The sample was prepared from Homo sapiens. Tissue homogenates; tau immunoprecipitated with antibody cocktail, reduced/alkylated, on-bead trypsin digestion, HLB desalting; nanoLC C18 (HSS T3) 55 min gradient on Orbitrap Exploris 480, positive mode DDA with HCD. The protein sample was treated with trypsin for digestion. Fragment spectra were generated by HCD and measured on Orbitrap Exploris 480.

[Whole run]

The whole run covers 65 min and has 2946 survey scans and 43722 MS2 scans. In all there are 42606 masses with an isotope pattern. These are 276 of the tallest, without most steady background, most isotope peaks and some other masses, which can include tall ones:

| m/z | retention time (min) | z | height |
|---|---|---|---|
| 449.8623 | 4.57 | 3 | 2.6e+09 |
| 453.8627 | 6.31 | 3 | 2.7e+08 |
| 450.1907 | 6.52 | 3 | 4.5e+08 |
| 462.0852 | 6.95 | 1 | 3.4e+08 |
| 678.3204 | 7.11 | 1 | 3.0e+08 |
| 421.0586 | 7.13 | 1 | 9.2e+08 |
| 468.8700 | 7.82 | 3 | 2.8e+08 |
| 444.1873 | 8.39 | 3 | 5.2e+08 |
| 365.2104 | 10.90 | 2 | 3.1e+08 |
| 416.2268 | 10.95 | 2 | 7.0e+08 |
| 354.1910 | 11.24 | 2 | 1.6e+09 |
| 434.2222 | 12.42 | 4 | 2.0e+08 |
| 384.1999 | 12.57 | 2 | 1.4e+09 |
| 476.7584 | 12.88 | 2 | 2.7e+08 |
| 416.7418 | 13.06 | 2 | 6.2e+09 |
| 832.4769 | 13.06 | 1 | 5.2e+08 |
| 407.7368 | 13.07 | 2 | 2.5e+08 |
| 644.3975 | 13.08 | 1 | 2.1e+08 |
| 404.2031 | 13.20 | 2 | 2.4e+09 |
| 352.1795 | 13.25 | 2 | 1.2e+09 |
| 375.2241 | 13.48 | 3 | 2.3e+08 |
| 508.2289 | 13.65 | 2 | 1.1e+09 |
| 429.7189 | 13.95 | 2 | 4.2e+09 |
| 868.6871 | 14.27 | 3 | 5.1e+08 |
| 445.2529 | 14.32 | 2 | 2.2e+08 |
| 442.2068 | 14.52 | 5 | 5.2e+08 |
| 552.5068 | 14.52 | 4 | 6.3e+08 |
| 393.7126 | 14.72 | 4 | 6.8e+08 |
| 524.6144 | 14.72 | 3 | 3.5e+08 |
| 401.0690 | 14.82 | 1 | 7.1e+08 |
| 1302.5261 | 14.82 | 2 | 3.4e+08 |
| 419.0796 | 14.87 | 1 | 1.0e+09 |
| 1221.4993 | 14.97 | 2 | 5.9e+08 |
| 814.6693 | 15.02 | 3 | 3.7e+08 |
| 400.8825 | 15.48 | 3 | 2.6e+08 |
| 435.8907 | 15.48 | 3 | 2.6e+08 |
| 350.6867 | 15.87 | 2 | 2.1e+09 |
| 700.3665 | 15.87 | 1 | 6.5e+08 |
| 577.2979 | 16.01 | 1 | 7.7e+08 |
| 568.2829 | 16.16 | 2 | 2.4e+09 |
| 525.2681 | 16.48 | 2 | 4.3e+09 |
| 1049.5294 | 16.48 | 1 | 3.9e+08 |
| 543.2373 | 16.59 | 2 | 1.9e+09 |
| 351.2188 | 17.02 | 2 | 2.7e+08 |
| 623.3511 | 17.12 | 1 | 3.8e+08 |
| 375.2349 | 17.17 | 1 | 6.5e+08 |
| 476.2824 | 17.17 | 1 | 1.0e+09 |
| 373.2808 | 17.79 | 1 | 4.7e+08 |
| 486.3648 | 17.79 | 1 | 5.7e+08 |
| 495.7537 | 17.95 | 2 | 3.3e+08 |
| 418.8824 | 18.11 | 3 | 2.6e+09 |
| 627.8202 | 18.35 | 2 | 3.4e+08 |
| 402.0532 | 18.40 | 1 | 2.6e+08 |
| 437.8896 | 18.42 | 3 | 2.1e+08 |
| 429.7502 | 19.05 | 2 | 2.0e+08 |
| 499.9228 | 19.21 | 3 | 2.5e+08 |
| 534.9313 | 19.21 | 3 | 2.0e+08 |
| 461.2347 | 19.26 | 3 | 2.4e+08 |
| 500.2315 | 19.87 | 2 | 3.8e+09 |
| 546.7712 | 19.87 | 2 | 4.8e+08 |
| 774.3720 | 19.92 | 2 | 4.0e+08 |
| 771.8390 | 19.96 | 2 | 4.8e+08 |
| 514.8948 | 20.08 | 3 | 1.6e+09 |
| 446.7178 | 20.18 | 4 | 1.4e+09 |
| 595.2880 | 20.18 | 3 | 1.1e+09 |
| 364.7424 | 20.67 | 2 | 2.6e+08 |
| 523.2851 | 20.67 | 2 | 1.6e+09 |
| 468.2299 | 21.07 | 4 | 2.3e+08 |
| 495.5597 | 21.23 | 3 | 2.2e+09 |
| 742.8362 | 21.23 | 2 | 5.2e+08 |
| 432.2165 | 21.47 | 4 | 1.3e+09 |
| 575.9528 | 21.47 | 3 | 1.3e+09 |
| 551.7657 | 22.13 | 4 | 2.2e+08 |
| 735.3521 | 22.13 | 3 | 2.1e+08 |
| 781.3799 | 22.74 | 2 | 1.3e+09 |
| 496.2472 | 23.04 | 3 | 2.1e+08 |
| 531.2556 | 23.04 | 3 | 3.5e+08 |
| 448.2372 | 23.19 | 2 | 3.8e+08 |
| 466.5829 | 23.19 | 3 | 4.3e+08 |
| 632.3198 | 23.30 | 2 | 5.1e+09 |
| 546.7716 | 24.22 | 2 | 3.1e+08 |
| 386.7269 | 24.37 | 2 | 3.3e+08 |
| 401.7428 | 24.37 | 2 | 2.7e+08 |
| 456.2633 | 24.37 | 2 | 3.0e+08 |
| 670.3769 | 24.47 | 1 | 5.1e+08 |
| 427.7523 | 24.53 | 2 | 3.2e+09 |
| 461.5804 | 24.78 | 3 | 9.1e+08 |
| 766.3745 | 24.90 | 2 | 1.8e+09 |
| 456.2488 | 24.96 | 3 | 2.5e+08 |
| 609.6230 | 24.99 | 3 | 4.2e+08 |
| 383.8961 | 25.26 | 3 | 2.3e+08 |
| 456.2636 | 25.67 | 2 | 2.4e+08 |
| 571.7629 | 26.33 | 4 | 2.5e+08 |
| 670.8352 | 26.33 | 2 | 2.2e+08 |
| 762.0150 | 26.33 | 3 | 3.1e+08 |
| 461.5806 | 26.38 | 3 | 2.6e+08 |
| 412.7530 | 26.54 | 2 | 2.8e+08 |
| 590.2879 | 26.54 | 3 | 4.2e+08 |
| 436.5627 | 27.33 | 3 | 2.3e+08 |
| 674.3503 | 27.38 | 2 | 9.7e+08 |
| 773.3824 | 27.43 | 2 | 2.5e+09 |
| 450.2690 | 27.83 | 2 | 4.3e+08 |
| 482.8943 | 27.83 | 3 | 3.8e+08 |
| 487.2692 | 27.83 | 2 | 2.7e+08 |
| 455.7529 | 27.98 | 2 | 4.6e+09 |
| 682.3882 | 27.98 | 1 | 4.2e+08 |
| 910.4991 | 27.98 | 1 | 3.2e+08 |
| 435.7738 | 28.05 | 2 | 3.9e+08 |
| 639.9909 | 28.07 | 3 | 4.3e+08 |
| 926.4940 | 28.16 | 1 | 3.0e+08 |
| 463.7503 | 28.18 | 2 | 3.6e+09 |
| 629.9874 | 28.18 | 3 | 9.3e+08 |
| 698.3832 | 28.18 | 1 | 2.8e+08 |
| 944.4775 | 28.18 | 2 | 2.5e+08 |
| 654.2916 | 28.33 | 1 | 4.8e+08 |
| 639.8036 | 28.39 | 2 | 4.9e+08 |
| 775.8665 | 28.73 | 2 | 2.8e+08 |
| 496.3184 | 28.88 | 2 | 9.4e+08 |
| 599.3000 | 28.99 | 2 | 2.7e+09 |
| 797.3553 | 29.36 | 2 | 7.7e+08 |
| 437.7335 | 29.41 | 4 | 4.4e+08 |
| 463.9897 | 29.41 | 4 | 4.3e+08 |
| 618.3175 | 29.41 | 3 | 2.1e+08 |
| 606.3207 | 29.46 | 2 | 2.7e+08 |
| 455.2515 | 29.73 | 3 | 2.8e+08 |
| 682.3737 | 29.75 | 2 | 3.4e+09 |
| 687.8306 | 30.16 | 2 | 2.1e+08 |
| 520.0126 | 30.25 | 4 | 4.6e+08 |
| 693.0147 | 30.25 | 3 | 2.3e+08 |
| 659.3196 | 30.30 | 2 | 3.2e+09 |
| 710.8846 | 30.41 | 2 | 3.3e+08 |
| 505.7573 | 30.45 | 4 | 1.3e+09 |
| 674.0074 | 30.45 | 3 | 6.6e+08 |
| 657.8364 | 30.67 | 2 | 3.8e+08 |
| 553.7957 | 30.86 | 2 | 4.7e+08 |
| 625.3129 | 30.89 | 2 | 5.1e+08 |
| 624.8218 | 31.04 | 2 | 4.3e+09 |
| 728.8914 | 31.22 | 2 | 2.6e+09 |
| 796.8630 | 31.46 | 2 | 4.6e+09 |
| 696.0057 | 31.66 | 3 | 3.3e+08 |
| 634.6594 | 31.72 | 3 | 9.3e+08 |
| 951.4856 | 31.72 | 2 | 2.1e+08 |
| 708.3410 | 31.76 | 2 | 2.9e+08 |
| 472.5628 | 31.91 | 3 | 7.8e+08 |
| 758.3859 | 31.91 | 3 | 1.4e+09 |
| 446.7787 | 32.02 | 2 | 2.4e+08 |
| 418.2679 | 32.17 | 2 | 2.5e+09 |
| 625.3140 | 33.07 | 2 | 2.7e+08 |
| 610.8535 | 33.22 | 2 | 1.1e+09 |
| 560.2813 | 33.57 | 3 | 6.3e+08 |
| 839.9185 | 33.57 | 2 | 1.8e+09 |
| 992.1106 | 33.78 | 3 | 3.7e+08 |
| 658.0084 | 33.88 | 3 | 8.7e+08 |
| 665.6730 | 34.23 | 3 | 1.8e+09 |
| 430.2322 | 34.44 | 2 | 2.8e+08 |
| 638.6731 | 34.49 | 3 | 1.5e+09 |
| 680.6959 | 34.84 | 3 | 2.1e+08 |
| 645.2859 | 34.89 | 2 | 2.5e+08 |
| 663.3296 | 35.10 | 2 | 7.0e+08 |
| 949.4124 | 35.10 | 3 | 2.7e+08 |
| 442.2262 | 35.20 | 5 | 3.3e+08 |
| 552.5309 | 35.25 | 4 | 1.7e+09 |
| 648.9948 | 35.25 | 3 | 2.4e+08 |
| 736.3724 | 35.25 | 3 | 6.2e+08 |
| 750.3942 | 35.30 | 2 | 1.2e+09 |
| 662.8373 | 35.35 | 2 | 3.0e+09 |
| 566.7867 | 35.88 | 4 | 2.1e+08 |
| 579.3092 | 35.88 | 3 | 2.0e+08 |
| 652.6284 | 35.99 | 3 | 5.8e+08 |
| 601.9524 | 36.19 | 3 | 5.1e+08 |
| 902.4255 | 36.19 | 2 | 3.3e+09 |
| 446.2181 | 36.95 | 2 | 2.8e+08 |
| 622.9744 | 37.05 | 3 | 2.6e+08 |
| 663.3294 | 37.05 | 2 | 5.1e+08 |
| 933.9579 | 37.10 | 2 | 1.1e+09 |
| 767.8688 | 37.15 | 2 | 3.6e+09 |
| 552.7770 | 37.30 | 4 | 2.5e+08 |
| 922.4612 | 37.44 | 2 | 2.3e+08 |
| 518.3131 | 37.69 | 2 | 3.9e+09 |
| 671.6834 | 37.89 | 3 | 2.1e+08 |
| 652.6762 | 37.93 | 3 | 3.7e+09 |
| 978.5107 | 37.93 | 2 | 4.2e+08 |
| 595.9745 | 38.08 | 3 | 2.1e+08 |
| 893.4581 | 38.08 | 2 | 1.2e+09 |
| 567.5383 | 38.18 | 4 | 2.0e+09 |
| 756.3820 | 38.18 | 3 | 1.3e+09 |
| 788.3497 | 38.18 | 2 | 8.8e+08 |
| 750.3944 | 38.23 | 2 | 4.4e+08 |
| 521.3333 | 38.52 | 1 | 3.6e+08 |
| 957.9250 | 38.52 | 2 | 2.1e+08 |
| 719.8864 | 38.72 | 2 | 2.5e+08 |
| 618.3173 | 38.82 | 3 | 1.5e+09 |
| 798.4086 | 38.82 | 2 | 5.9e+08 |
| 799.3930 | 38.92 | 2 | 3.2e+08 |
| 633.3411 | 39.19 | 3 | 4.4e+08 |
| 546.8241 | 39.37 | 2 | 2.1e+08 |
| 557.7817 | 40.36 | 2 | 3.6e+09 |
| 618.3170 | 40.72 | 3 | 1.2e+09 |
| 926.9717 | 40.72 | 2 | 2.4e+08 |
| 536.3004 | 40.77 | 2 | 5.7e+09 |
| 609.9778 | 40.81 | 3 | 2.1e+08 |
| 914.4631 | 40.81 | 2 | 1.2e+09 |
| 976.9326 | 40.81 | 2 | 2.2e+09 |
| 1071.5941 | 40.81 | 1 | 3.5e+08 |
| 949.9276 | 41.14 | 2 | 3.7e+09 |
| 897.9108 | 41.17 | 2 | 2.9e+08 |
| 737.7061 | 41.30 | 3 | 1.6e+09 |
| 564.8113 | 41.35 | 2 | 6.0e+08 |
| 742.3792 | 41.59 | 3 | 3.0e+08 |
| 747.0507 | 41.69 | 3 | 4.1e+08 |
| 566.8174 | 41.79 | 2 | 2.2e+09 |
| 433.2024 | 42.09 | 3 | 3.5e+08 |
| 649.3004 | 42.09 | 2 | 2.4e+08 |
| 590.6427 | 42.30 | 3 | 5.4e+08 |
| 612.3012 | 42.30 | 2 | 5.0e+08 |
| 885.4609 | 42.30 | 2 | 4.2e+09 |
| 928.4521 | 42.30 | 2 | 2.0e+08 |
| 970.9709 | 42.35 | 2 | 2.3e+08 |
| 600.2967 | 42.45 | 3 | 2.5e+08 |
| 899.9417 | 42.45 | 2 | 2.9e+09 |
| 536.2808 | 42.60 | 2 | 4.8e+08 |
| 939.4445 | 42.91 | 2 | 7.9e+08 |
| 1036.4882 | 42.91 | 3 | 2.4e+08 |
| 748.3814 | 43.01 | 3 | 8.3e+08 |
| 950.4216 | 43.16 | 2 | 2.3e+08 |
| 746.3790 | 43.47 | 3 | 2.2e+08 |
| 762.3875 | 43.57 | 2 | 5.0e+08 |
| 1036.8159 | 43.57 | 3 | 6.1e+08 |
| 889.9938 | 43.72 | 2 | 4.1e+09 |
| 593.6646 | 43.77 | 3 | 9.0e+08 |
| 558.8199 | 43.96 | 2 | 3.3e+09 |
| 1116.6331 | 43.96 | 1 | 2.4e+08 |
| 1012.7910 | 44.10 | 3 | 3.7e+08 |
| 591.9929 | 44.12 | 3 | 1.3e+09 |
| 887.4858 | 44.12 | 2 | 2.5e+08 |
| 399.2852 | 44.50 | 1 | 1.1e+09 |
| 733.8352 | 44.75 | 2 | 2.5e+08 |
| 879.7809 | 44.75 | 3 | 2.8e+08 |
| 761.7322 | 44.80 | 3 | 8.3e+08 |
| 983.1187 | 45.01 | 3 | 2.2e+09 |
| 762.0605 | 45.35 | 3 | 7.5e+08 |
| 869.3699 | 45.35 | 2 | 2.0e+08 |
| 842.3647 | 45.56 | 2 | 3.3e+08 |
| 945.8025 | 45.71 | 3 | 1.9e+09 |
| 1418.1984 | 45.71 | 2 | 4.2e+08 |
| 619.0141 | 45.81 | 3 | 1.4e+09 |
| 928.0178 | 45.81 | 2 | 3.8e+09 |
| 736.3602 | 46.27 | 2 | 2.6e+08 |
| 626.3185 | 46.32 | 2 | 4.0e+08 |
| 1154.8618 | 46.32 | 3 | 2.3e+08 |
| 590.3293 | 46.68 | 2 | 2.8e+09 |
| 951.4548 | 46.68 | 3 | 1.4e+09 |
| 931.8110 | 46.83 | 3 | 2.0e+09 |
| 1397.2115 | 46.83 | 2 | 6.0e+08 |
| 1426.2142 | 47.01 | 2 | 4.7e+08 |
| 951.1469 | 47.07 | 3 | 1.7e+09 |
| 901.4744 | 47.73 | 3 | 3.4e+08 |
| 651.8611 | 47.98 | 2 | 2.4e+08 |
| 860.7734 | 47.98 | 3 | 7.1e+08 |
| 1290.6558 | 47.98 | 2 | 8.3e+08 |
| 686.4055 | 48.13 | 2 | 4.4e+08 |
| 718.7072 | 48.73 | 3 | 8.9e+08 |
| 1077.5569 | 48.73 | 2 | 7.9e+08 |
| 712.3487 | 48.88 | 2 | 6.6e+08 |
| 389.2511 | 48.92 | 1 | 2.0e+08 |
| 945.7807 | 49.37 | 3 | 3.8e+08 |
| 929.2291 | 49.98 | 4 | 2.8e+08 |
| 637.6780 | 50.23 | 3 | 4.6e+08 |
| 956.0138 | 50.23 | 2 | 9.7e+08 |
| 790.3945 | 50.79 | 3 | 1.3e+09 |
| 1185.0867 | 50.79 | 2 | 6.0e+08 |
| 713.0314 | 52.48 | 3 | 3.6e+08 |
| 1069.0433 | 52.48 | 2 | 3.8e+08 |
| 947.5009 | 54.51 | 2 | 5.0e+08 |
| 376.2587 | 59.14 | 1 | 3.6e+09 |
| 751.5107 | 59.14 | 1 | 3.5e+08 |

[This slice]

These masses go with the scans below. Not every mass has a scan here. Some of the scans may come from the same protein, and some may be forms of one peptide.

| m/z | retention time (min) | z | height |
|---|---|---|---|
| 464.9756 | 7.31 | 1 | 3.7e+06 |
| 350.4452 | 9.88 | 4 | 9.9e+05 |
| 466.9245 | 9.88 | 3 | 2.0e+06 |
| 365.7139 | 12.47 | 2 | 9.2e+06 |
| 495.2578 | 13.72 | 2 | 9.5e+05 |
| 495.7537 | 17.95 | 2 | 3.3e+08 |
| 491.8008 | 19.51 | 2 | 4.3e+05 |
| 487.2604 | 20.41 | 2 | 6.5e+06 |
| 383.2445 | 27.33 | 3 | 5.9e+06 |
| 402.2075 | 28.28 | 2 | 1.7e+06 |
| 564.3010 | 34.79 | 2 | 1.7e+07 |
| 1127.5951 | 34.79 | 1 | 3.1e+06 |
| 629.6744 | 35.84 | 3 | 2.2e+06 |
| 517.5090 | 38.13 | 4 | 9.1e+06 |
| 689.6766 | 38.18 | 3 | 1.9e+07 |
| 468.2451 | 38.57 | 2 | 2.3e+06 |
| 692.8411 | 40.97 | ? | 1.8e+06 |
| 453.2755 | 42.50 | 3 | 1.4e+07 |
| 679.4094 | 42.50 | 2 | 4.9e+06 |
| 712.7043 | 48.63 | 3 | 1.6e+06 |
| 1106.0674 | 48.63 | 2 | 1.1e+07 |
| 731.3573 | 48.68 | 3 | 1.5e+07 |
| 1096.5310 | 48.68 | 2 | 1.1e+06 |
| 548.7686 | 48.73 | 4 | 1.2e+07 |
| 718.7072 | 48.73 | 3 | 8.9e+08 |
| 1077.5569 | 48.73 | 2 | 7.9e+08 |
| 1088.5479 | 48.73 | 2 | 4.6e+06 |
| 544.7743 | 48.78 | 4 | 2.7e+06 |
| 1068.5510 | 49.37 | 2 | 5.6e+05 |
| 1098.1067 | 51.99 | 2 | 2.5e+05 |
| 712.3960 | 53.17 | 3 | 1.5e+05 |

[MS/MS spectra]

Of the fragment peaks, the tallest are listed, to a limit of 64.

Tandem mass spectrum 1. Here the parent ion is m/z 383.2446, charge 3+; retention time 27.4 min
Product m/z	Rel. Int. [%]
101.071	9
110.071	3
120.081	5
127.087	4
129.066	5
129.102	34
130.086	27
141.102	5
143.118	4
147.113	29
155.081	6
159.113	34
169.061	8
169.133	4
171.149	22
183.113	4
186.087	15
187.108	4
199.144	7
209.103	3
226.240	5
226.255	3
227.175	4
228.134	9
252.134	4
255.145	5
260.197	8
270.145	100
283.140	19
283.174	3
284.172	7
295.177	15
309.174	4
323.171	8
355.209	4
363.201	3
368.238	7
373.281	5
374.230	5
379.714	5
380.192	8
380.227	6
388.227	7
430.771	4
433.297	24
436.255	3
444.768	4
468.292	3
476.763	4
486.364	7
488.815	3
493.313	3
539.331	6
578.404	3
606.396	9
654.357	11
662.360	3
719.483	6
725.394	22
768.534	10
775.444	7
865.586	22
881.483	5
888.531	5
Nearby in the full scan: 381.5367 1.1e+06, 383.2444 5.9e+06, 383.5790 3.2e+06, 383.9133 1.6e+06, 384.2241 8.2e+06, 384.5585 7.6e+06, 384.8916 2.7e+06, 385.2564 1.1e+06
Ions assigned: nothing assigned
Interpretation: unidentified

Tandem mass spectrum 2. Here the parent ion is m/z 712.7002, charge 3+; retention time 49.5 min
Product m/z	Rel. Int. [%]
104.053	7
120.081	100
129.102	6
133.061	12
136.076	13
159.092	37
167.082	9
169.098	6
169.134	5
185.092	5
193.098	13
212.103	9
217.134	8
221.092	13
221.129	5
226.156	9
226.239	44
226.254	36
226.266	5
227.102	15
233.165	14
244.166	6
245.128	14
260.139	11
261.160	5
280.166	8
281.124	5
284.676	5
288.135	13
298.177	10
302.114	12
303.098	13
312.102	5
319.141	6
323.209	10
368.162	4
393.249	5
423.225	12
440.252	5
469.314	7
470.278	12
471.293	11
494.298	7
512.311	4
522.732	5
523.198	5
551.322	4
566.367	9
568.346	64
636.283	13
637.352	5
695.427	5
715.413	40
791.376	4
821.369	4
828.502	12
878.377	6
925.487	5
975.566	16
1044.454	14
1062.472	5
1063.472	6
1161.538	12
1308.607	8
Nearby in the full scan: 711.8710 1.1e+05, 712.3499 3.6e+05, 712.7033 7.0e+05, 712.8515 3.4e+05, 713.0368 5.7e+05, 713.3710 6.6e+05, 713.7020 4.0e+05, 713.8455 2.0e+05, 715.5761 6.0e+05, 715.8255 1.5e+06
Ions assigned: {"120.081": "imm F", "129.102": "y1-H2O", "212.103": "int GGP", "284.676": "y5(2+)", "471.293": "y4", "523.198": "b5-NH3", "551.322": "y5-NH3", "568.346": "y5", "636.283": "b6-NH3", "715.413": "y6", "821.369": "b8", "828.502": "y7", "878.377": "b9", "975.566": "y8", "1044.454": "b11-H2O", "1062.472": "b11", "1161.538": "b12", "1308.607": "b13"}
Interpretation: C(+57.02)PAPNLE(-18.01)GGPSVFIFPPNIK - 30% or C(+57.02)PAPNLEGGPS(-18.01)VFIFPPNIK - 5%
Localization is not certain.

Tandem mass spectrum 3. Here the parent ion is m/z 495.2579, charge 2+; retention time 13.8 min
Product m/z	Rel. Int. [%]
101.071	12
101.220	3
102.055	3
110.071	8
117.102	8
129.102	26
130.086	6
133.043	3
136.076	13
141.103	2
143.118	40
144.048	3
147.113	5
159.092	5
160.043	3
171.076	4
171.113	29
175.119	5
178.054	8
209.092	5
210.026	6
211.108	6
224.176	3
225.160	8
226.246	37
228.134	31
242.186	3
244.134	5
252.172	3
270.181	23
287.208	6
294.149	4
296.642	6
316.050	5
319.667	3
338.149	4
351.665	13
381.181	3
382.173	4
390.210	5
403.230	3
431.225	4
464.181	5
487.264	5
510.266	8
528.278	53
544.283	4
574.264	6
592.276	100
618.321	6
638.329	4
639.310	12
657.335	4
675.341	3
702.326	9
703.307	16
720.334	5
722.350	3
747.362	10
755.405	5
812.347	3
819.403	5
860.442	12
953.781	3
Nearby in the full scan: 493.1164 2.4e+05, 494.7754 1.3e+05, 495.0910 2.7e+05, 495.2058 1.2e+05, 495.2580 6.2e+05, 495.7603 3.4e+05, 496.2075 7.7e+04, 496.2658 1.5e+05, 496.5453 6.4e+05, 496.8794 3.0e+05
Ions assigned: {"101.071": "imm Q", "129.102": "y1-H2O", "130.086": "y1-NH3", "143.118": "a2", "147.113": "y1", "171.113": "b2", "228.134": "int VQ", "242.186": "a3", "252.172": "b3-H2O", "270.181": "b3", "294.149": "y2", "296.642": "y6(2+)", "351.665": "y7-H2O(2+)", "381.181": "y3", "431.225": "y5-CH4SO", "528.278": "y6-CH4SO", "574.264": "y6-H2O", "592.276": "y6", "702.326": "y7-H2O", "703.307": "y7-NH3", "720.334": "y7", "755.405": "y8-CH4SO", "819.403": "y8"}
Interpretation: GLVQPGGSM(+15.99)K - 95%

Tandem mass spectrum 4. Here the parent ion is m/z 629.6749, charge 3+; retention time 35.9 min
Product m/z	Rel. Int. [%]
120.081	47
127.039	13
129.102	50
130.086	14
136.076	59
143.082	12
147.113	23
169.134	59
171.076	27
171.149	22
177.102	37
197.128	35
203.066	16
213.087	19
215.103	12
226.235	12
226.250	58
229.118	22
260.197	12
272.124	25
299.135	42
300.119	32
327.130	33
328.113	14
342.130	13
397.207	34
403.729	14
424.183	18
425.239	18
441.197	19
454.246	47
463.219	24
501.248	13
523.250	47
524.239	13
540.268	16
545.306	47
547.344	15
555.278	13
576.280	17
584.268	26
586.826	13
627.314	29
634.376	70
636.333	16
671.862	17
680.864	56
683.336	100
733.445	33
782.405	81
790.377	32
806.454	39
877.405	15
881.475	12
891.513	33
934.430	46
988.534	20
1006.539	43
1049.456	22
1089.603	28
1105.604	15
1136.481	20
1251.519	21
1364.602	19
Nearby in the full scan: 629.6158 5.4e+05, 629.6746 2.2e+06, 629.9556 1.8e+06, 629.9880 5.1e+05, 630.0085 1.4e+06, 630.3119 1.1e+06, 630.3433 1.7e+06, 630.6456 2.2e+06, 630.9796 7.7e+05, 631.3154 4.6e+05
Ions assigned: {"129.102": "y1-H2O", "130.086": "y1-NH3", "147.113": "y1", "260.197": "y2", "272.124": "int VDG", "342.130": "int PDE", "441.197": "int PDEV", "540.268": "int PDEVV", "547.344": "y5", "584.268": "b6", "634.376": "y6", "683.336": "b7", "733.445": "y7", "782.405": "b8", "881.475": "b9", "891.513": "y9", "988.534": "y10-H2O", "1006.539": "y10", "1105.604": "y11"}
Interpretation: GGKPDEVVVDGTVSSTVLK - 99%
Protein: Collagen alpha-1(XIV) chain (COL14A1, Q05707)

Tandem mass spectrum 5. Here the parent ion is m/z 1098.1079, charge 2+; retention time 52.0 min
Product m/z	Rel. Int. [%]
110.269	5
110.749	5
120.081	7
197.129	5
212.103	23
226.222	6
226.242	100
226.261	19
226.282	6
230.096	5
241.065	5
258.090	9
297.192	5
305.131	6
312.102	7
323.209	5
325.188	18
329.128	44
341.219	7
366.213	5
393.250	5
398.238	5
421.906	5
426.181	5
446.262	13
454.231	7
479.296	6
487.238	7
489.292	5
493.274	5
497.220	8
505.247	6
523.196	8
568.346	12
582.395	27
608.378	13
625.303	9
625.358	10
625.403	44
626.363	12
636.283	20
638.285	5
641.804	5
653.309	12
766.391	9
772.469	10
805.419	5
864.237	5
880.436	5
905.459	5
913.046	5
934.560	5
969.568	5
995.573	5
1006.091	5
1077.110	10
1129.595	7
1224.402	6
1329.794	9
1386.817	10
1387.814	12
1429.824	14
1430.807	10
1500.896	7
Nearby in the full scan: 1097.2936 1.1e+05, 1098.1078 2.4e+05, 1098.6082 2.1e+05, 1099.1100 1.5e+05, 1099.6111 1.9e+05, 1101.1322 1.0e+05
Ions assigned: {"120.081": "imm F", "212.103": "int GGP", "230.096": "a2", "258.090": "b2", "323.209": "int PPK", "325.188": "int PNL", "329.128": "b3", "341.219": "int NLL", "398.238": "int NLLG", "426.181": "b4", "493.274": "int PAPNL", "523.196": "b5-NH3", "608.378": "y5-NH3", "625.403": "y5", "636.283": "b6-NH3", "653.309": "b6", "766.391": "b7", "772.469": "y6", "880.436": "b9", "969.568": "y18(2+)", "1429.824": "y13"}
Interpretation: C(+57.02)PAPNLLGGPSVFIFPPKIK(+43.01) - 20% or C(+57.02)PAPNLLGGPSVFIFPPK(+43.01)IK - 20%
Localization is not certain.

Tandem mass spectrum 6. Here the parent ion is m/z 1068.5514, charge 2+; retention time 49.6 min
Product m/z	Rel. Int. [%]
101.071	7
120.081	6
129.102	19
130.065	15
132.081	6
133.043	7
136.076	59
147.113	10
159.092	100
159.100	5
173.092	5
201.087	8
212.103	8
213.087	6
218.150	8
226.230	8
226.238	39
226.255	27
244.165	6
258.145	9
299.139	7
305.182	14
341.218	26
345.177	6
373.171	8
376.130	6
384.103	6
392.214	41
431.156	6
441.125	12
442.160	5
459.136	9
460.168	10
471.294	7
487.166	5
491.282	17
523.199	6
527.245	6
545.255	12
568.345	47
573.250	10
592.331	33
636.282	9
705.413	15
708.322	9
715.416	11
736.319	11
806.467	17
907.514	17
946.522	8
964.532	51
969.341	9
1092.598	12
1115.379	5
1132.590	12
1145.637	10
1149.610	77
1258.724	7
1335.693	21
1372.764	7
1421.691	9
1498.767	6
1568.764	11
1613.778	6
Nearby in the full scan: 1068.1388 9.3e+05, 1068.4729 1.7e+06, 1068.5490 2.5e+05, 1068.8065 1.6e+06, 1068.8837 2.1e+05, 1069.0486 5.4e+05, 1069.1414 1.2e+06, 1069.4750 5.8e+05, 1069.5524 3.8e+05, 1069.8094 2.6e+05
Ions assigned: {"120.081": "imm F", "129.102": "y1-H2O", "133.043": "a1", "147.113": "y1", "471.294": "y4", "523.199": "b5-NH3", "568.345": "y5", "636.282": "b6-NH3", "715.416": "y6", "1258.724": "y11", "1372.764": "y13", "1421.691": "b14", "1568.764": "b15"}
Interpretation: C(+57.02)PAPNLE(-18.01)GGPSVFIFPPNIK - 40%

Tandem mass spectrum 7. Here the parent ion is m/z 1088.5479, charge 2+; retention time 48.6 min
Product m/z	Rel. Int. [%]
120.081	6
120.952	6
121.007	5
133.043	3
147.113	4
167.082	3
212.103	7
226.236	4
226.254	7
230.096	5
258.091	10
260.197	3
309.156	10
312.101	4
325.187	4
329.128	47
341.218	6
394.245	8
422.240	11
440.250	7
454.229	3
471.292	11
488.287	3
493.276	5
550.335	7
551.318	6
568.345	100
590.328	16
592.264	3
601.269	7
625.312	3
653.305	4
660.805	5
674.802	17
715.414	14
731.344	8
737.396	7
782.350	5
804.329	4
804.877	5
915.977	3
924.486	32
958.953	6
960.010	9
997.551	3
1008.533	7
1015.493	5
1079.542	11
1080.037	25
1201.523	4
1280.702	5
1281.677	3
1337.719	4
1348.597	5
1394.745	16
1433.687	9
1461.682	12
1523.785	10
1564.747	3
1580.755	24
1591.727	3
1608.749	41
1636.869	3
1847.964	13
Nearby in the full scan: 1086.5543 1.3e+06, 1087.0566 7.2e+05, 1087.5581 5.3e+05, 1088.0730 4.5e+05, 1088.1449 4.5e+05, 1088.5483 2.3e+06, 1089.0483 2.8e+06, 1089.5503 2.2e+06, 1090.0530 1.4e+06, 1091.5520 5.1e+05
Ions assigned: nothing assigned
Interpretation: unknown

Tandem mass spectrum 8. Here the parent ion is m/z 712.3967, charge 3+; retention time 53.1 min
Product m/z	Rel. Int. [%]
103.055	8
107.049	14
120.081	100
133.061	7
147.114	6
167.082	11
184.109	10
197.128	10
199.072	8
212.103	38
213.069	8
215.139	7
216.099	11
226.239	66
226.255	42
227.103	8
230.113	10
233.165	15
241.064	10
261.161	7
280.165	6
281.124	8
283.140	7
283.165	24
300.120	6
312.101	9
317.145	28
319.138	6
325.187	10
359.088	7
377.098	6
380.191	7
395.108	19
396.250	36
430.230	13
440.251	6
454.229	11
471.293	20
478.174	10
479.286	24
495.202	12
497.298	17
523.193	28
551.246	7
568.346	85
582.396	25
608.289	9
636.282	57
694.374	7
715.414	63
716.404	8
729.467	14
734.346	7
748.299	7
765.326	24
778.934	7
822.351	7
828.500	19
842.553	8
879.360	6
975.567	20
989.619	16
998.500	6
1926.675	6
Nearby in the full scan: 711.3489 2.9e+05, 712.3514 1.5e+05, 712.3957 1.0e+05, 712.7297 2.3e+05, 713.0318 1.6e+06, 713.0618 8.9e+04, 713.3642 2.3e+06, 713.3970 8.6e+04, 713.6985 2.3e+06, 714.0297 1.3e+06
Ions assigned: {"120.081": "imm F", "147.114": "y1", "212.103": "int GGP", "213.069": "a2", "241.064": "b2", "283.140": "int APN", "312.101": "b3", "325.187": "int PNL", "380.191": "int PAPN", "495.202": "a5", "523.193": "b5", "582.396": "y5", "608.289": "a6", "636.282": "b6", "729.467": "y6", "842.553": "y7", "989.619": "y8"}
Interpretation: C(+39.99)PAPNLLGGPSVFIFPPKIK - 40%

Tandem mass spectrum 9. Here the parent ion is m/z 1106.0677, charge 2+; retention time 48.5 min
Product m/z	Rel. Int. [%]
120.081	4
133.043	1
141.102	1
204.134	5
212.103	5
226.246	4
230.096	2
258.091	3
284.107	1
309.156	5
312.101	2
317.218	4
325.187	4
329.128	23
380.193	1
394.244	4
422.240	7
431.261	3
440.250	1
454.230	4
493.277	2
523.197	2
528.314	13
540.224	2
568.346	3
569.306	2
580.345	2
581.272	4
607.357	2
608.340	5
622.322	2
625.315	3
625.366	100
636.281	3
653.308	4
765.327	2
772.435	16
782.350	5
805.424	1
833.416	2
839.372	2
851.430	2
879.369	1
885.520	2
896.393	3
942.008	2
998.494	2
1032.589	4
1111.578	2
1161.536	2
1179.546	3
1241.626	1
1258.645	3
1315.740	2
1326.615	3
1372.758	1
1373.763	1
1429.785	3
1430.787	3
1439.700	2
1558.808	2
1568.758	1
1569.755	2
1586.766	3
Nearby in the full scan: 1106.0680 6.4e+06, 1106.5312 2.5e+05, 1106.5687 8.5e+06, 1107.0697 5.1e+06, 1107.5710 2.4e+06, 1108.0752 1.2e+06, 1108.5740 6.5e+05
Ions assigned: nothing assigned
Interpretation: unassigned

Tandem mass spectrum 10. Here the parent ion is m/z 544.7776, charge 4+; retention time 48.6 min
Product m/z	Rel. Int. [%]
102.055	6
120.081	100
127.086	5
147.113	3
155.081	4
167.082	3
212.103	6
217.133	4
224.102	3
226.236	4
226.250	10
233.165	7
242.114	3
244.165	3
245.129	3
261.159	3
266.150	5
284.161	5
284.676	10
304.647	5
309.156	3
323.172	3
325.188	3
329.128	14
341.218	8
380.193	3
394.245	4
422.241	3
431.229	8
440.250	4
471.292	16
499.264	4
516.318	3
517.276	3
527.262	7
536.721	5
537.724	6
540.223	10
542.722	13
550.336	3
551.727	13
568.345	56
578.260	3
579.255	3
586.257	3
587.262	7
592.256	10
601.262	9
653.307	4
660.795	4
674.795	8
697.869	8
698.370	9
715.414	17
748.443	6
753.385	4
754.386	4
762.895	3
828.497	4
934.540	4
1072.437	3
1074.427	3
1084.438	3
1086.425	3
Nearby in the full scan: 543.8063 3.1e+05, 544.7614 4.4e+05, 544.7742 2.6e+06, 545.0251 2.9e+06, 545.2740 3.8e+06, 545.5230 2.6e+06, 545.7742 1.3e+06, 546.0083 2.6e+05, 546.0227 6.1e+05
Ions assigned: {"120.081": "imm F", "127.086": "int GP-CO", "147.113": "y1", "155.081": "int GP", "212.103": "int PN", "217.133": "int FP-CO", "224.102": "int GPS-H2O", "233.165": "int FI-CO", "242.114": "int GPS", "245.129": "int FP", "261.159": "int FI", "266.150": "int PAP", "284.161": "int PSV", "284.676": "y5(2+)", "309.156": "int PPN", "325.188": "int PNL", "329.128": "b3", "380.193": "int PAPN", "422.241": "int PPNI", "431.229": "int PSVF", "471.292": "y4", "540.223": "b5", "568.345": "y5", "653.307": "b6", "715.414": "y6", "753.385": "y14-H2O(2+)", "828.497": "y7"}
Interpretation: C(+57.02)PAPNLEGGPSVFIFPPNIK, carrying a sodium ion in place of a proton (+21.982 Da) at an undetermined site - 40%

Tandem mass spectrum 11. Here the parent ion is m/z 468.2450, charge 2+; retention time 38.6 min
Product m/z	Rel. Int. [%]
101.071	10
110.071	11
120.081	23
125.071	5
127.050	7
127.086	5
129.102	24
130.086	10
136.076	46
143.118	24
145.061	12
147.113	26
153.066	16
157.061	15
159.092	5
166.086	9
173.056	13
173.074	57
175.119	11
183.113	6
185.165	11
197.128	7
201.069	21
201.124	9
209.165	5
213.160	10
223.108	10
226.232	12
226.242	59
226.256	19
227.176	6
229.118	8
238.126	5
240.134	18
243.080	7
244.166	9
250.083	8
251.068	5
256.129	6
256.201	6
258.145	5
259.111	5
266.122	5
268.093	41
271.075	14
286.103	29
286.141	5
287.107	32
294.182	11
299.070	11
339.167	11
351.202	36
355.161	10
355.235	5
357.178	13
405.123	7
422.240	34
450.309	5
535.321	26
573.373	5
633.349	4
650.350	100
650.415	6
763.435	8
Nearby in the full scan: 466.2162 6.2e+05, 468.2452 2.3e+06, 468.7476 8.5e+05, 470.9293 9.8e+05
Ions assigned: {"120.081": "imm F", "129.102": "y1-H2O", "130.086": "y1-NH3", "145.061": "a2", "147.113": "y1", "173.056": "b2", "258.145": "a3", "286.141": "b3", "294.182": "y2", "351.202": "y3", "357.178": "int DLAG", "422.240": "y4", "535.321": "y5", "650.350": "y6", "763.435": "y7"}
Interpretation: DGIDLAGFK - 99%
Protein: Collagen alpha-1(XIV) chain (COL14A1, Q05707)

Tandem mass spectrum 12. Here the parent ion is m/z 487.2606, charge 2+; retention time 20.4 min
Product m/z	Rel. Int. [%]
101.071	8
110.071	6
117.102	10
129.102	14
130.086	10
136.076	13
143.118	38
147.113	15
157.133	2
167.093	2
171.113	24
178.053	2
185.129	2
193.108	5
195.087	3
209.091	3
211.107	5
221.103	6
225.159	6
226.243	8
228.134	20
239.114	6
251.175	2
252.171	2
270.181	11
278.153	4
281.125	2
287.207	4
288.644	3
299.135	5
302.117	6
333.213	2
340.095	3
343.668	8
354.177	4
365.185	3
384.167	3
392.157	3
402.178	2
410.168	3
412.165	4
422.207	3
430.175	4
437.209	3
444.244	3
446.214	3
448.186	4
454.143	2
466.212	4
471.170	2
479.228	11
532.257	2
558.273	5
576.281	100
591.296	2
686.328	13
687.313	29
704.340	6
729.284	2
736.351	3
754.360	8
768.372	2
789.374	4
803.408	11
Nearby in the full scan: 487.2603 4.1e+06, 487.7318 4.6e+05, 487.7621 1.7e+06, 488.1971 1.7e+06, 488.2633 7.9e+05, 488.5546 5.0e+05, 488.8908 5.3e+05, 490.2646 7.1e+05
Relative to scan 3, this peptide measures about 15.99 Da lighter. The peaks in common include that scan's b2, b3 and y1. Shifted by that mass, divided by the ion's charge: that scan's y2 to 278.153, y3 to 365.185, y6 to 576.281, y6(2+) to 288.644, y7 to 704.340.
Ions assigned: {"101.071": "imm Q", "129.102": "y1-H2O", "130.086": "y1-NH3", "143.118": "a2", "147.113": "y1", "171.113": "b2", "228.134": "int VQ", "252.171": "b3-H2O", "270.181": "b3", "278.153": "y2", "288.644": "y6(2+)", "299.135": "int PGGS", "343.668": "y7-H2O(2+)", "365.185": "y3", "422.207": "y4", "430.175": "int PGGSM", "479.228": "y5", "558.273": "y6-H2O", "576.281": "y6", "686.328": "y7-H2O", "687.313": "y7-NH3", "704.340": "y7", "803.408": "y8"}
Interpretation: GLVQPGGSMK - 99%

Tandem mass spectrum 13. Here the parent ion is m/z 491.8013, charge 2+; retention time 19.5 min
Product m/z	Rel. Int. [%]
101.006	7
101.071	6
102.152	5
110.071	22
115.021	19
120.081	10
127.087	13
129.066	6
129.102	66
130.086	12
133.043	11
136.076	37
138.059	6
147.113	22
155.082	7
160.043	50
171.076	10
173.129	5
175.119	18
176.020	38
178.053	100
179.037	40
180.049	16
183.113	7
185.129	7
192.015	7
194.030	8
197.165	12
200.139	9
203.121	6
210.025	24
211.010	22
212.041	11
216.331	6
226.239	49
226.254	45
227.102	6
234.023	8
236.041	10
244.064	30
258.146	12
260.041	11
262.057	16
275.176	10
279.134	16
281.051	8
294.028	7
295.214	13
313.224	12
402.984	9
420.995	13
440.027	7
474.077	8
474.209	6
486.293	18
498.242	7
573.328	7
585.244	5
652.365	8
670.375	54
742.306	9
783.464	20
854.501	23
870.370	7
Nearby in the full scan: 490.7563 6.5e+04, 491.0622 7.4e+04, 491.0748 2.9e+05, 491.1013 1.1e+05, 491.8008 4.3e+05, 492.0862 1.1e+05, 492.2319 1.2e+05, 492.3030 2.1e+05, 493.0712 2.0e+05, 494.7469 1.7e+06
Ions assigned: {"129.102": "y1-H2O", "130.086": "y1-NH3", "147.113": "y1", "183.113": "b2-NH3", "200.139": "b2", "258.146": "y2-H2O", "295.214": "b3-H2O", "313.224": "b3", "486.293": "y4", "573.328": "y5", "652.365": "y6-H2O", "670.375": "y6", "783.464": "y7", "854.501": "y8"}
Interpretation: KALPSPIEK - 99%

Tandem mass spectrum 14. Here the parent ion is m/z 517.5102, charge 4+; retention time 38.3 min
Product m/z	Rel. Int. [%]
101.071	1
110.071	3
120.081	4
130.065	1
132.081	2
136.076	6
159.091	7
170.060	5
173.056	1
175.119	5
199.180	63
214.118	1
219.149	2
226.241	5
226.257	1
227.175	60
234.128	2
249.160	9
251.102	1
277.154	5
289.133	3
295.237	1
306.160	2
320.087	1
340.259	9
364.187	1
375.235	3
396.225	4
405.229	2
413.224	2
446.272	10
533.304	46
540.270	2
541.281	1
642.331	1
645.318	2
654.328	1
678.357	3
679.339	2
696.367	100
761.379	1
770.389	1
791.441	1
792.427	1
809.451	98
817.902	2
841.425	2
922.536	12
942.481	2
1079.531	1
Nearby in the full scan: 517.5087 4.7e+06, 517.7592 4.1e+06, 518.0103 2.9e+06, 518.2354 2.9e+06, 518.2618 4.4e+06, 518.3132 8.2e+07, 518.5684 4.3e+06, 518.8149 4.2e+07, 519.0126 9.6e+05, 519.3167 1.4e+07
Ions assigned: {"101.071": "imm Q", "110.071": "imm H", "120.081": "imm F", "159.091": "imm W", "175.119": "y1", "306.160": "a2", "405.229": "a3", "413.224": "y3", "540.270": "y9(2+)", "541.281": "y4", "642.331": "y5", "645.318": "y11-H2O(2+)", "654.328": "y11(2+)", "770.389": "y6", "817.902": "y14(2+)", "841.425": "y7", "942.481": "y8", "1079.531": "y9"}
Interpretation: WFVNNVEVHTAQTQTHR - 90%

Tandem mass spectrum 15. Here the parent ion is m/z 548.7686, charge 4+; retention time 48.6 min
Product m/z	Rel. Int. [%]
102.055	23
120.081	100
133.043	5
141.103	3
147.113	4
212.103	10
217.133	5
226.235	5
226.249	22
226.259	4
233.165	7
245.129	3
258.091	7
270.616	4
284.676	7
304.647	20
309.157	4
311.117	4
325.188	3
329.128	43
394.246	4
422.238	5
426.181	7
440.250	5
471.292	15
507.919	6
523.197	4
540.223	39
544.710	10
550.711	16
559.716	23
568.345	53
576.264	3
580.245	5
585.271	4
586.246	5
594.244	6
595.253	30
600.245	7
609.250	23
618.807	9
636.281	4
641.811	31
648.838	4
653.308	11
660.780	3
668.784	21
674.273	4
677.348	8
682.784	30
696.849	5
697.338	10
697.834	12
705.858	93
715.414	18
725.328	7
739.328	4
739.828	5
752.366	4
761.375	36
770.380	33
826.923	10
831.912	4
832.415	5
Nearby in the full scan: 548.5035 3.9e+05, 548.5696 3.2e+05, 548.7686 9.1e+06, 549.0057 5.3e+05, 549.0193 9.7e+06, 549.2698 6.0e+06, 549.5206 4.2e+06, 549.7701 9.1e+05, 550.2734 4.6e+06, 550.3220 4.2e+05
Ions assigned: nothing assigned
Interpretation: unknown

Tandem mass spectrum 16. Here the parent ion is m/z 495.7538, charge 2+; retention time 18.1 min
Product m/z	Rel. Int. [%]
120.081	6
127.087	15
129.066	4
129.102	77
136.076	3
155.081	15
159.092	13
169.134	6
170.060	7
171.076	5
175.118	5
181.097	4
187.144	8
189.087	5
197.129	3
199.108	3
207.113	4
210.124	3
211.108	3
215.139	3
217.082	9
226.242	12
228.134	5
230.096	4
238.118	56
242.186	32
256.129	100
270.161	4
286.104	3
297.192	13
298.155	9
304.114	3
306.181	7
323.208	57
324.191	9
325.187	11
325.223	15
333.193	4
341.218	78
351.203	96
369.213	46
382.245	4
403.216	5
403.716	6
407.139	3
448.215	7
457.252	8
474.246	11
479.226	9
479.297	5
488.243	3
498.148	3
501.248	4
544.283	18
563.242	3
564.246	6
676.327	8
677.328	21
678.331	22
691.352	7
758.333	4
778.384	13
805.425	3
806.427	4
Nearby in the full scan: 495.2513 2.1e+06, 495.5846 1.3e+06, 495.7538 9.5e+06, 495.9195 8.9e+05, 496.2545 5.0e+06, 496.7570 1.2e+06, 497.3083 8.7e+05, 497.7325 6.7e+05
Ions assigned: {"159.092": "imm W", "175.118": "y1", "298.155": "b2-NH3", "448.215": "y4", "563.242": "y5", "676.327": "y6"}
Interpretation: WKIDGSER - 70%

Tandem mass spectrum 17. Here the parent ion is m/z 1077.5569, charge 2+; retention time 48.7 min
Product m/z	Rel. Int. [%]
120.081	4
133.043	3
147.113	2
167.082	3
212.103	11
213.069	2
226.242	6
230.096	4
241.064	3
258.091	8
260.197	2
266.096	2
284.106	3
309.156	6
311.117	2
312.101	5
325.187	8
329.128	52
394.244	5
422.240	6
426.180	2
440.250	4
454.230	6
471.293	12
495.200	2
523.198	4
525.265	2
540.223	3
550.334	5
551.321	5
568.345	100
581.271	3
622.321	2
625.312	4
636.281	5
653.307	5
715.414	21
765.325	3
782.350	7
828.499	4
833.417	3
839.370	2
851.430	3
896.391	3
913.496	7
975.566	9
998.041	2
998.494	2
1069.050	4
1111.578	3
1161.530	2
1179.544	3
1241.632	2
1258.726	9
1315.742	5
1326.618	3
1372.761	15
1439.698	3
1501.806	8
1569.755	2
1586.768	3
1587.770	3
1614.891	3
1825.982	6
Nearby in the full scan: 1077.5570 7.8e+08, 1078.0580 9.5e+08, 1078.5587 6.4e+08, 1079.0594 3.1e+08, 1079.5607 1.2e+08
Ions assigned: {"120.081": "imm F", "133.043": "a1", "147.113": "y1", "212.103": "int PN", "230.096": "a2", "258.091": "b2", "260.197": "y2", "309.156": "int PPN", "311.117": "b3-H2O", "325.187": "int PNL", "329.128": "b3", "422.240": "int PPNI", "426.180": "b4", "454.230": "int PNLE", "471.293": "y4", "523.198": "b5-NH3", "540.223": "b5", "551.321": "y5-NH3", "568.345": "y5", "622.321": "int PAPNLE", "625.312": "a6", "636.281": "b6-NH3", "653.307": "b6", "715.414": "y6", "765.325": "b7-NH3", "782.350": "b7", "828.499": "y7", "839.370": "b8", "896.391": "b9", "913.496": "y17(2+)", "975.566": "y8", "1069.050": "precursor-NH3(2+)", "1161.530": "b12-H2O", "1179.544": "b12", "1258.726": "y11", "1315.742": "y12", "1326.618": "b13", "1372.761": "y13", "1439.698": "b14", "1501.806": "y14", "1586.768": "b15", "1587.770": "b15+i", "1614.891": "y15", "1825.982": "y17"}
Interpretation: C(+57.02)PAPNLEGGPSVFIFPPNIK - 99%

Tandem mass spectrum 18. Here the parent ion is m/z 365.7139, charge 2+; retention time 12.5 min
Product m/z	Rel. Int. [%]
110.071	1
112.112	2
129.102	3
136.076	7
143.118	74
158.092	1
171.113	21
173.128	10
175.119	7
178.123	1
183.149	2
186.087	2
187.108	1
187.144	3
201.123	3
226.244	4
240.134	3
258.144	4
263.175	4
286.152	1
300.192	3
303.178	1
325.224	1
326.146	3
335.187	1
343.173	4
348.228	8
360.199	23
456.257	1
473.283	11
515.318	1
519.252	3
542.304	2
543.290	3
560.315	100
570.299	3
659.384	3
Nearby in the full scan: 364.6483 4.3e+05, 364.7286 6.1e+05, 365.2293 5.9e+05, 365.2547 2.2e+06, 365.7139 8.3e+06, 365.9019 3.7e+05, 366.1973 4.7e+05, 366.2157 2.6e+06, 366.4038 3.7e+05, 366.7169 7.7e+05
Ions assigned: {"143.118": "a2", "158.092": "y1-NH3", "171.113": "b2", "173.128": "int SL-CO", "175.119": "y1", "186.087": "int GQ", "187.108": "int VS", "201.123": "int SL", "240.134": "b3-H2O", "258.144": "b3", "286.152": "y2-NH3", "300.192": "int VSL", "303.178": "y2", "343.173": "y3-NH3", "360.199": "y3", "456.257": "y4-NH3", "473.283": "y4", "542.304": "y5-H2O", "543.290": "y5-NH3", "560.315": "y5", "659.384": "y6"}
Interpretation: AVSLGQR - 99%

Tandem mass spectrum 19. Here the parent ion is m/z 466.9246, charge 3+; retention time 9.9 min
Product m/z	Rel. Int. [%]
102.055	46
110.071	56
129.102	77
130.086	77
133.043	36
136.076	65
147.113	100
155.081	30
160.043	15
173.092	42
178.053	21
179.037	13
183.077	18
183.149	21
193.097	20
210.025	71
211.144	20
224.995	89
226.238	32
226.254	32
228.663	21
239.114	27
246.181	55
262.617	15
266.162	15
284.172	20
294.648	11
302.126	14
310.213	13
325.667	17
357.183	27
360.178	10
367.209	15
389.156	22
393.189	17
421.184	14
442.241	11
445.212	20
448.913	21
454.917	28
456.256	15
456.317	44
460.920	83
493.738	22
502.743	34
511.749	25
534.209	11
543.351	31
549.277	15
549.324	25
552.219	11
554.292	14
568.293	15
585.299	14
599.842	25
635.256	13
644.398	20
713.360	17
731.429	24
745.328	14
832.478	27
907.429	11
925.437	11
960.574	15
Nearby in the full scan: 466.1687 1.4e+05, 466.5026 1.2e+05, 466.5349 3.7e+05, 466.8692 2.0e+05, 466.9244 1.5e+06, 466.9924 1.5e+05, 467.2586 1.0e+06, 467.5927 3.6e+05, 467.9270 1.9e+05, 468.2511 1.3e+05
Ions assigned: {"102.055": "a1", "110.071": "imm H", "129.102": "y1-H2O", "130.086": "y1-NH3", "147.113": "y1", "173.092": "a2", "183.077": "b2-H2O", "183.149": "int PI-CO", "211.144": "int PI", "228.663": "y4(2+)", "239.114": "int TH", "246.181": "y2", "266.162": "int HK", "310.213": "int PIV", "325.667": "b6-H2O(2+)", "367.209": "int THK", "421.184": "b4-H2O", "456.317": "y4", "460.920": "precursor-H2O(3+)", "511.749": "b10-H2O(2+)", "543.351": "y5", "549.277": "b5-H2O", "549.324": "y10(2+)", "568.293": "b11-H2O(2+)", "599.842": "y11(2+)", "644.398": "y6", "731.429": "y7", "832.478": "y8", "925.437": "b9-H2O", "960.574": "y9"}
Interpretation: EATHKTSTSPIVK - 99%

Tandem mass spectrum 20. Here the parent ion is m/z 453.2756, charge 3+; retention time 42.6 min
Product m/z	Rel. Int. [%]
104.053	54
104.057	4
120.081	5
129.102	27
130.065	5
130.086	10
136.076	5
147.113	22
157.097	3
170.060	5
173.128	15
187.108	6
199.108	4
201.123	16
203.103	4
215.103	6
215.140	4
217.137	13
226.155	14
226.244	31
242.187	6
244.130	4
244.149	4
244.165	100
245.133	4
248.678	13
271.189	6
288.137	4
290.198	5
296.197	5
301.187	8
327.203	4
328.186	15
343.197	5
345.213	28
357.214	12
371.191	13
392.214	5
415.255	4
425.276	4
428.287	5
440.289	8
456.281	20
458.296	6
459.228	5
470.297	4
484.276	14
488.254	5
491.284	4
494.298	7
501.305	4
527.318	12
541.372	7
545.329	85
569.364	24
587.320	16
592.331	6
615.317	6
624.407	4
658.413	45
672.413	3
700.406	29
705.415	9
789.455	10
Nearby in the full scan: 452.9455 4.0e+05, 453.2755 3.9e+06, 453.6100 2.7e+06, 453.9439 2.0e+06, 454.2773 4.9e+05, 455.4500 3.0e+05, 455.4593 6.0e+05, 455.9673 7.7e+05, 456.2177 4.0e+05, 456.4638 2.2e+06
Ions assigned: {"104.053": "imm M", "129.102": "y1-H2O", "130.086": "y1-NH3", "147.113": "y1", "173.128": "int IS-CO", "187.108": "int DV-CO", "199.108": "int TP", "201.123": "int IS", "215.103": "int DV", "215.140": "int LT", "217.137": "int LM-CO", "226.155": "y2-H2O", "242.187": "b2", "244.130": "int KD", "244.165": "y2", "245.133": "int LM", "327.203": "y3-H2O", "328.186": "y3-NH3", "343.197": "int KDV", "345.213": "y3", "357.214": "b3", "415.255": "int ISLT", "428.287": "a4", "440.289": "y4-H2O", "456.281": "b4", "458.296": "y4", "459.228": "int DVLM", "501.305": "y9(2+)", "527.318": "y5-H2O", "541.372": "a5", "545.329": "y5", "569.364": "b5", "658.413": "y6", "672.413": "a6", "700.406": "b6", "789.455": "y7"}
Interpretation: IKDVLMISLTPK - 99%

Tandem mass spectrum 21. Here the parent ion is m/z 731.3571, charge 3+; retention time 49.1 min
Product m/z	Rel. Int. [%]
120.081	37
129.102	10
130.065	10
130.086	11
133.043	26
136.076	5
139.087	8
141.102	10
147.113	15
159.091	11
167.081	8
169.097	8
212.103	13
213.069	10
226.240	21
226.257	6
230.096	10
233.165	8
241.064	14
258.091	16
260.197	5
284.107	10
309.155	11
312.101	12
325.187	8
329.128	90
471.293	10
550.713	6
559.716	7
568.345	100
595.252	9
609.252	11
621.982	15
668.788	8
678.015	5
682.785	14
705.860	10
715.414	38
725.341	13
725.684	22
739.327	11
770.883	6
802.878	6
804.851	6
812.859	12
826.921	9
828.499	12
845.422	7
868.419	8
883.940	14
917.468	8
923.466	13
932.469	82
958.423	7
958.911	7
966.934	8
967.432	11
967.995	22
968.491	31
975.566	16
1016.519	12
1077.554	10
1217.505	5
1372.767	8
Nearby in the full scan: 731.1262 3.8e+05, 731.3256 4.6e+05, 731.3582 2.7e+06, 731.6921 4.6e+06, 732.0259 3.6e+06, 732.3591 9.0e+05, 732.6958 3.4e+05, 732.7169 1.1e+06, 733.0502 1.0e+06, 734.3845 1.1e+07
Relative to scan 17, this peptide measures about 37.95 Da heavier. Recurring here: that scan's y1, y2, y4, y5, y6, y7, y8 and y13. Shifted by that mass, divided by the ion's charge: that scan's b12 to 1217.505, y17(2+) to 932.469.
Ions assigned: {"120.081": "imm F", "129.102": "y1-H2O", "130.086": "y1-NH3", "133.043": "a1", "141.102": "int PA-CO", "147.113": "y1", "169.097": "int PA", "212.103": "int PN", "230.096": "a2", "258.091": "b2", "260.197": "y2", "309.155": "int PPN", "325.187": "int PNL", "329.128": "b3", "471.293": "y4", "568.345": "y5", "621.982": "y17(3+)", "678.015": "y19(3+)", "715.414": "y6", "725.684": "precursor-NH3(3+)", "826.921": "y15(2+)", "828.499": "y7", "883.940": "y16(2+)", "923.466": "y17-H2O(2+)", "932.469": "y17(2+)", "967.995": "y18(2+)", "968.491": "y18(2+)+i", "975.566": "y8", "1016.519": "y19(2+)", "1217.505": "b12", "1372.767": "y13"}
Interpretation: C(+57.02)PAPNLEGGPSVFIFPPNIK with a calcium ion in place of two protons (+37.947 Da); the site is not settled - 90%

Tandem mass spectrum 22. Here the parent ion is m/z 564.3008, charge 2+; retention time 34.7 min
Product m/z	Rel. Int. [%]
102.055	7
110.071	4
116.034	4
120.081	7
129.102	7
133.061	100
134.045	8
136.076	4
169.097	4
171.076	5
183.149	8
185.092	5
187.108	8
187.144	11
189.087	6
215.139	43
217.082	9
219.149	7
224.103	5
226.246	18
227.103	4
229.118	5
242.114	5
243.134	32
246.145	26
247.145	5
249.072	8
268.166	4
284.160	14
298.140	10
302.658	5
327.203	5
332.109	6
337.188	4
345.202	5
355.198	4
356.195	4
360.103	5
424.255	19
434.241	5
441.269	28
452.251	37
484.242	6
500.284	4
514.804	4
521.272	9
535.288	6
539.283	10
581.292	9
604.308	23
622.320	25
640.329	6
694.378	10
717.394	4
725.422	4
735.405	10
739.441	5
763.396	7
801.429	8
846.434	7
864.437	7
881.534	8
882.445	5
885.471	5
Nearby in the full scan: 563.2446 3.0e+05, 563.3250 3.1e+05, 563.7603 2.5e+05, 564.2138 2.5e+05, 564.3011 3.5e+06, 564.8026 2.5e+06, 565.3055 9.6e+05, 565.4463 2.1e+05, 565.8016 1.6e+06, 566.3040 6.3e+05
Ions assigned: {"102.055": "imm E", "116.034": "y1-NH3", "133.061": "y1", "215.139": "a2", "224.103": "int PSG-H2O", "229.118": "y2-NH3", "242.114": "int PSG", "243.134": "b2", "246.145": "y2", "247.145": "y2+i", "268.166": "int GPI", "355.198": "int SGPI", "452.251": "int PSGPI", "484.242": "b5", "539.283": "int PSGPIS", "581.292": "b6", "694.378": "b7", "763.396": "b8-H2O", "864.437": "b9-H2O", "885.471": "y9"}
Interpretation: LEPSGPISTIN - 99%

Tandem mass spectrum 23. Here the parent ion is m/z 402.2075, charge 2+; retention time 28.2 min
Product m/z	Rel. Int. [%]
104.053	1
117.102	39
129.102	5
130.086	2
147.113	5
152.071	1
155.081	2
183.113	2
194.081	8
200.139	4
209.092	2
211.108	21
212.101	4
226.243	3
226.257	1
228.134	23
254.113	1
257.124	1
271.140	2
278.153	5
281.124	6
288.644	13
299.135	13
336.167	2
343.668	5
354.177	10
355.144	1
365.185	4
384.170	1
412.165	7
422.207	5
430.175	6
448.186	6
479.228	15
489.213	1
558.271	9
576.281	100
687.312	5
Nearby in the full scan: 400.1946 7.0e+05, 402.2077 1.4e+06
Relative to scan 12, this peptide measures about 170.11 Da lighter. Recurring here: scan 12's y1, y2, y3, y4, y5, y6 and y6(2+).
Ions assigned: {"104.053": "imm M", "129.102": "y1-H2O", "130.086": "y1-NH3", "147.113": "y1", "155.081": "int PG", "200.139": "a2", "211.108": "b2-NH3", "212.101": "int PGG", "228.134": "b2", "278.153": "y2", "288.644": "y6(2+)", "299.135": "int PGGS", "343.668": "y7-H2O(2+)", "365.185": "y3", "422.207": "y4", "430.175": "int PGGSM", "479.228": "y5", "558.271": "y6-H2O", "576.281": "y6", "687.312": "y7-NH3"}
Interpretation: VQPGGSMK - 99%

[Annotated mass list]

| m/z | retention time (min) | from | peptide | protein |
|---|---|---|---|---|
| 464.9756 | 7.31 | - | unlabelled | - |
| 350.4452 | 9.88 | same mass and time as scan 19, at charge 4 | EATHKTSTSPIVK | - |
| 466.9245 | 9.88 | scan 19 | EATHKTSTSPIVK | - |
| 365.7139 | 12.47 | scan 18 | AVSLGQR | - |
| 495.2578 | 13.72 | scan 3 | GLVQPGGSM(+15.99)K | - |
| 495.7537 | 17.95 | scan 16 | WKIDGSER (uncertain) | - |
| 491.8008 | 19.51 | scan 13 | KALPSPIEK | - |
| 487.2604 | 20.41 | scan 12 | GLVQPGGSMK | - |
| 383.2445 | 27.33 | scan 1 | unlabelled | - |
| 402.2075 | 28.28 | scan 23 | VQPGGSMK | - |
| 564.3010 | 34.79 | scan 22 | LEPSGPISTIN | - |
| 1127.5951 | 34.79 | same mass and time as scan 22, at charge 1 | LEPSGPISTIN | - |
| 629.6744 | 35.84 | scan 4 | GGKPDEVVVDGTVSSTVLK | COL14A1 |
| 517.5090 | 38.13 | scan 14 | WFVNNVEVHTAQTQTHR | - |
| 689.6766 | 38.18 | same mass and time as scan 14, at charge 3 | WFVNNVEVHTAQTQTHR | - |
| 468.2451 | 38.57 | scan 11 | DGIDLAGFK | COL14A1 |
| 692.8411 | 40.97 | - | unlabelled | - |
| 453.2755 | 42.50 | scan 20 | IKDVLMISLTPK | - |
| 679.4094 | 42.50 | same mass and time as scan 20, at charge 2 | IKDVLMISLTPK | - |
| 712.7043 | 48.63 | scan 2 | C(+57.02)PAPNLE(-18.01)GGPSVFIFPPNIK (only a guess) | - |
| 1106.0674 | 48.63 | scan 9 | unlabelled | - |
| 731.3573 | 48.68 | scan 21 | C(+57.02)PAPNLEGGPSVFIFPPNIK and a calcium ion in place of two protons (+37.947 Da), position not fixed by the fragments | - |
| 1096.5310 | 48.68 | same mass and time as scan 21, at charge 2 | C(+57.02)PAPNLEGGPSVFIFPPNIK plus a calcium ion in place of two protons (+37.947 Da), site not determined | - |
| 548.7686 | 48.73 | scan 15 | unlabelled | - |
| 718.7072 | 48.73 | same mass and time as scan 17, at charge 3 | C(+57.02)PAPNLEGGPSVFIFPPNIK | - |
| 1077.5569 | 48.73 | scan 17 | C(+57.02)PAPNLEGGPSVFIFPPNIK | - |
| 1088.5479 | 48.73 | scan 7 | unlabelled | - |
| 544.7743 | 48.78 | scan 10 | C(+57.02)PAPNLEGGPSVFIFPPNIK + a sodium ion in place of a proton (+21.982 Da) (site open) (only a guess) | - |
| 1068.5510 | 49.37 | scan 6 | C(+57.02)PAPNLE(-18.01)GGPSVFIFPPNIK (only a guess) | - |
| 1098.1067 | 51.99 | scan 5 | C(+57.02)PAPNLLGGPSVFIFPPKIK(+43.01) (only a guess) | - |
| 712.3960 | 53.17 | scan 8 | C(+39.99)PAPNLLGGPSVFIFPPKIK (only a guess) | - |

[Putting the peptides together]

- Scans 4 and 11: 2 peptides of Collagen alpha-1(XIV) chain (COL14A1, Q05707). These scans cover residues 392-410 and 1223-1231 of its 1796 residues.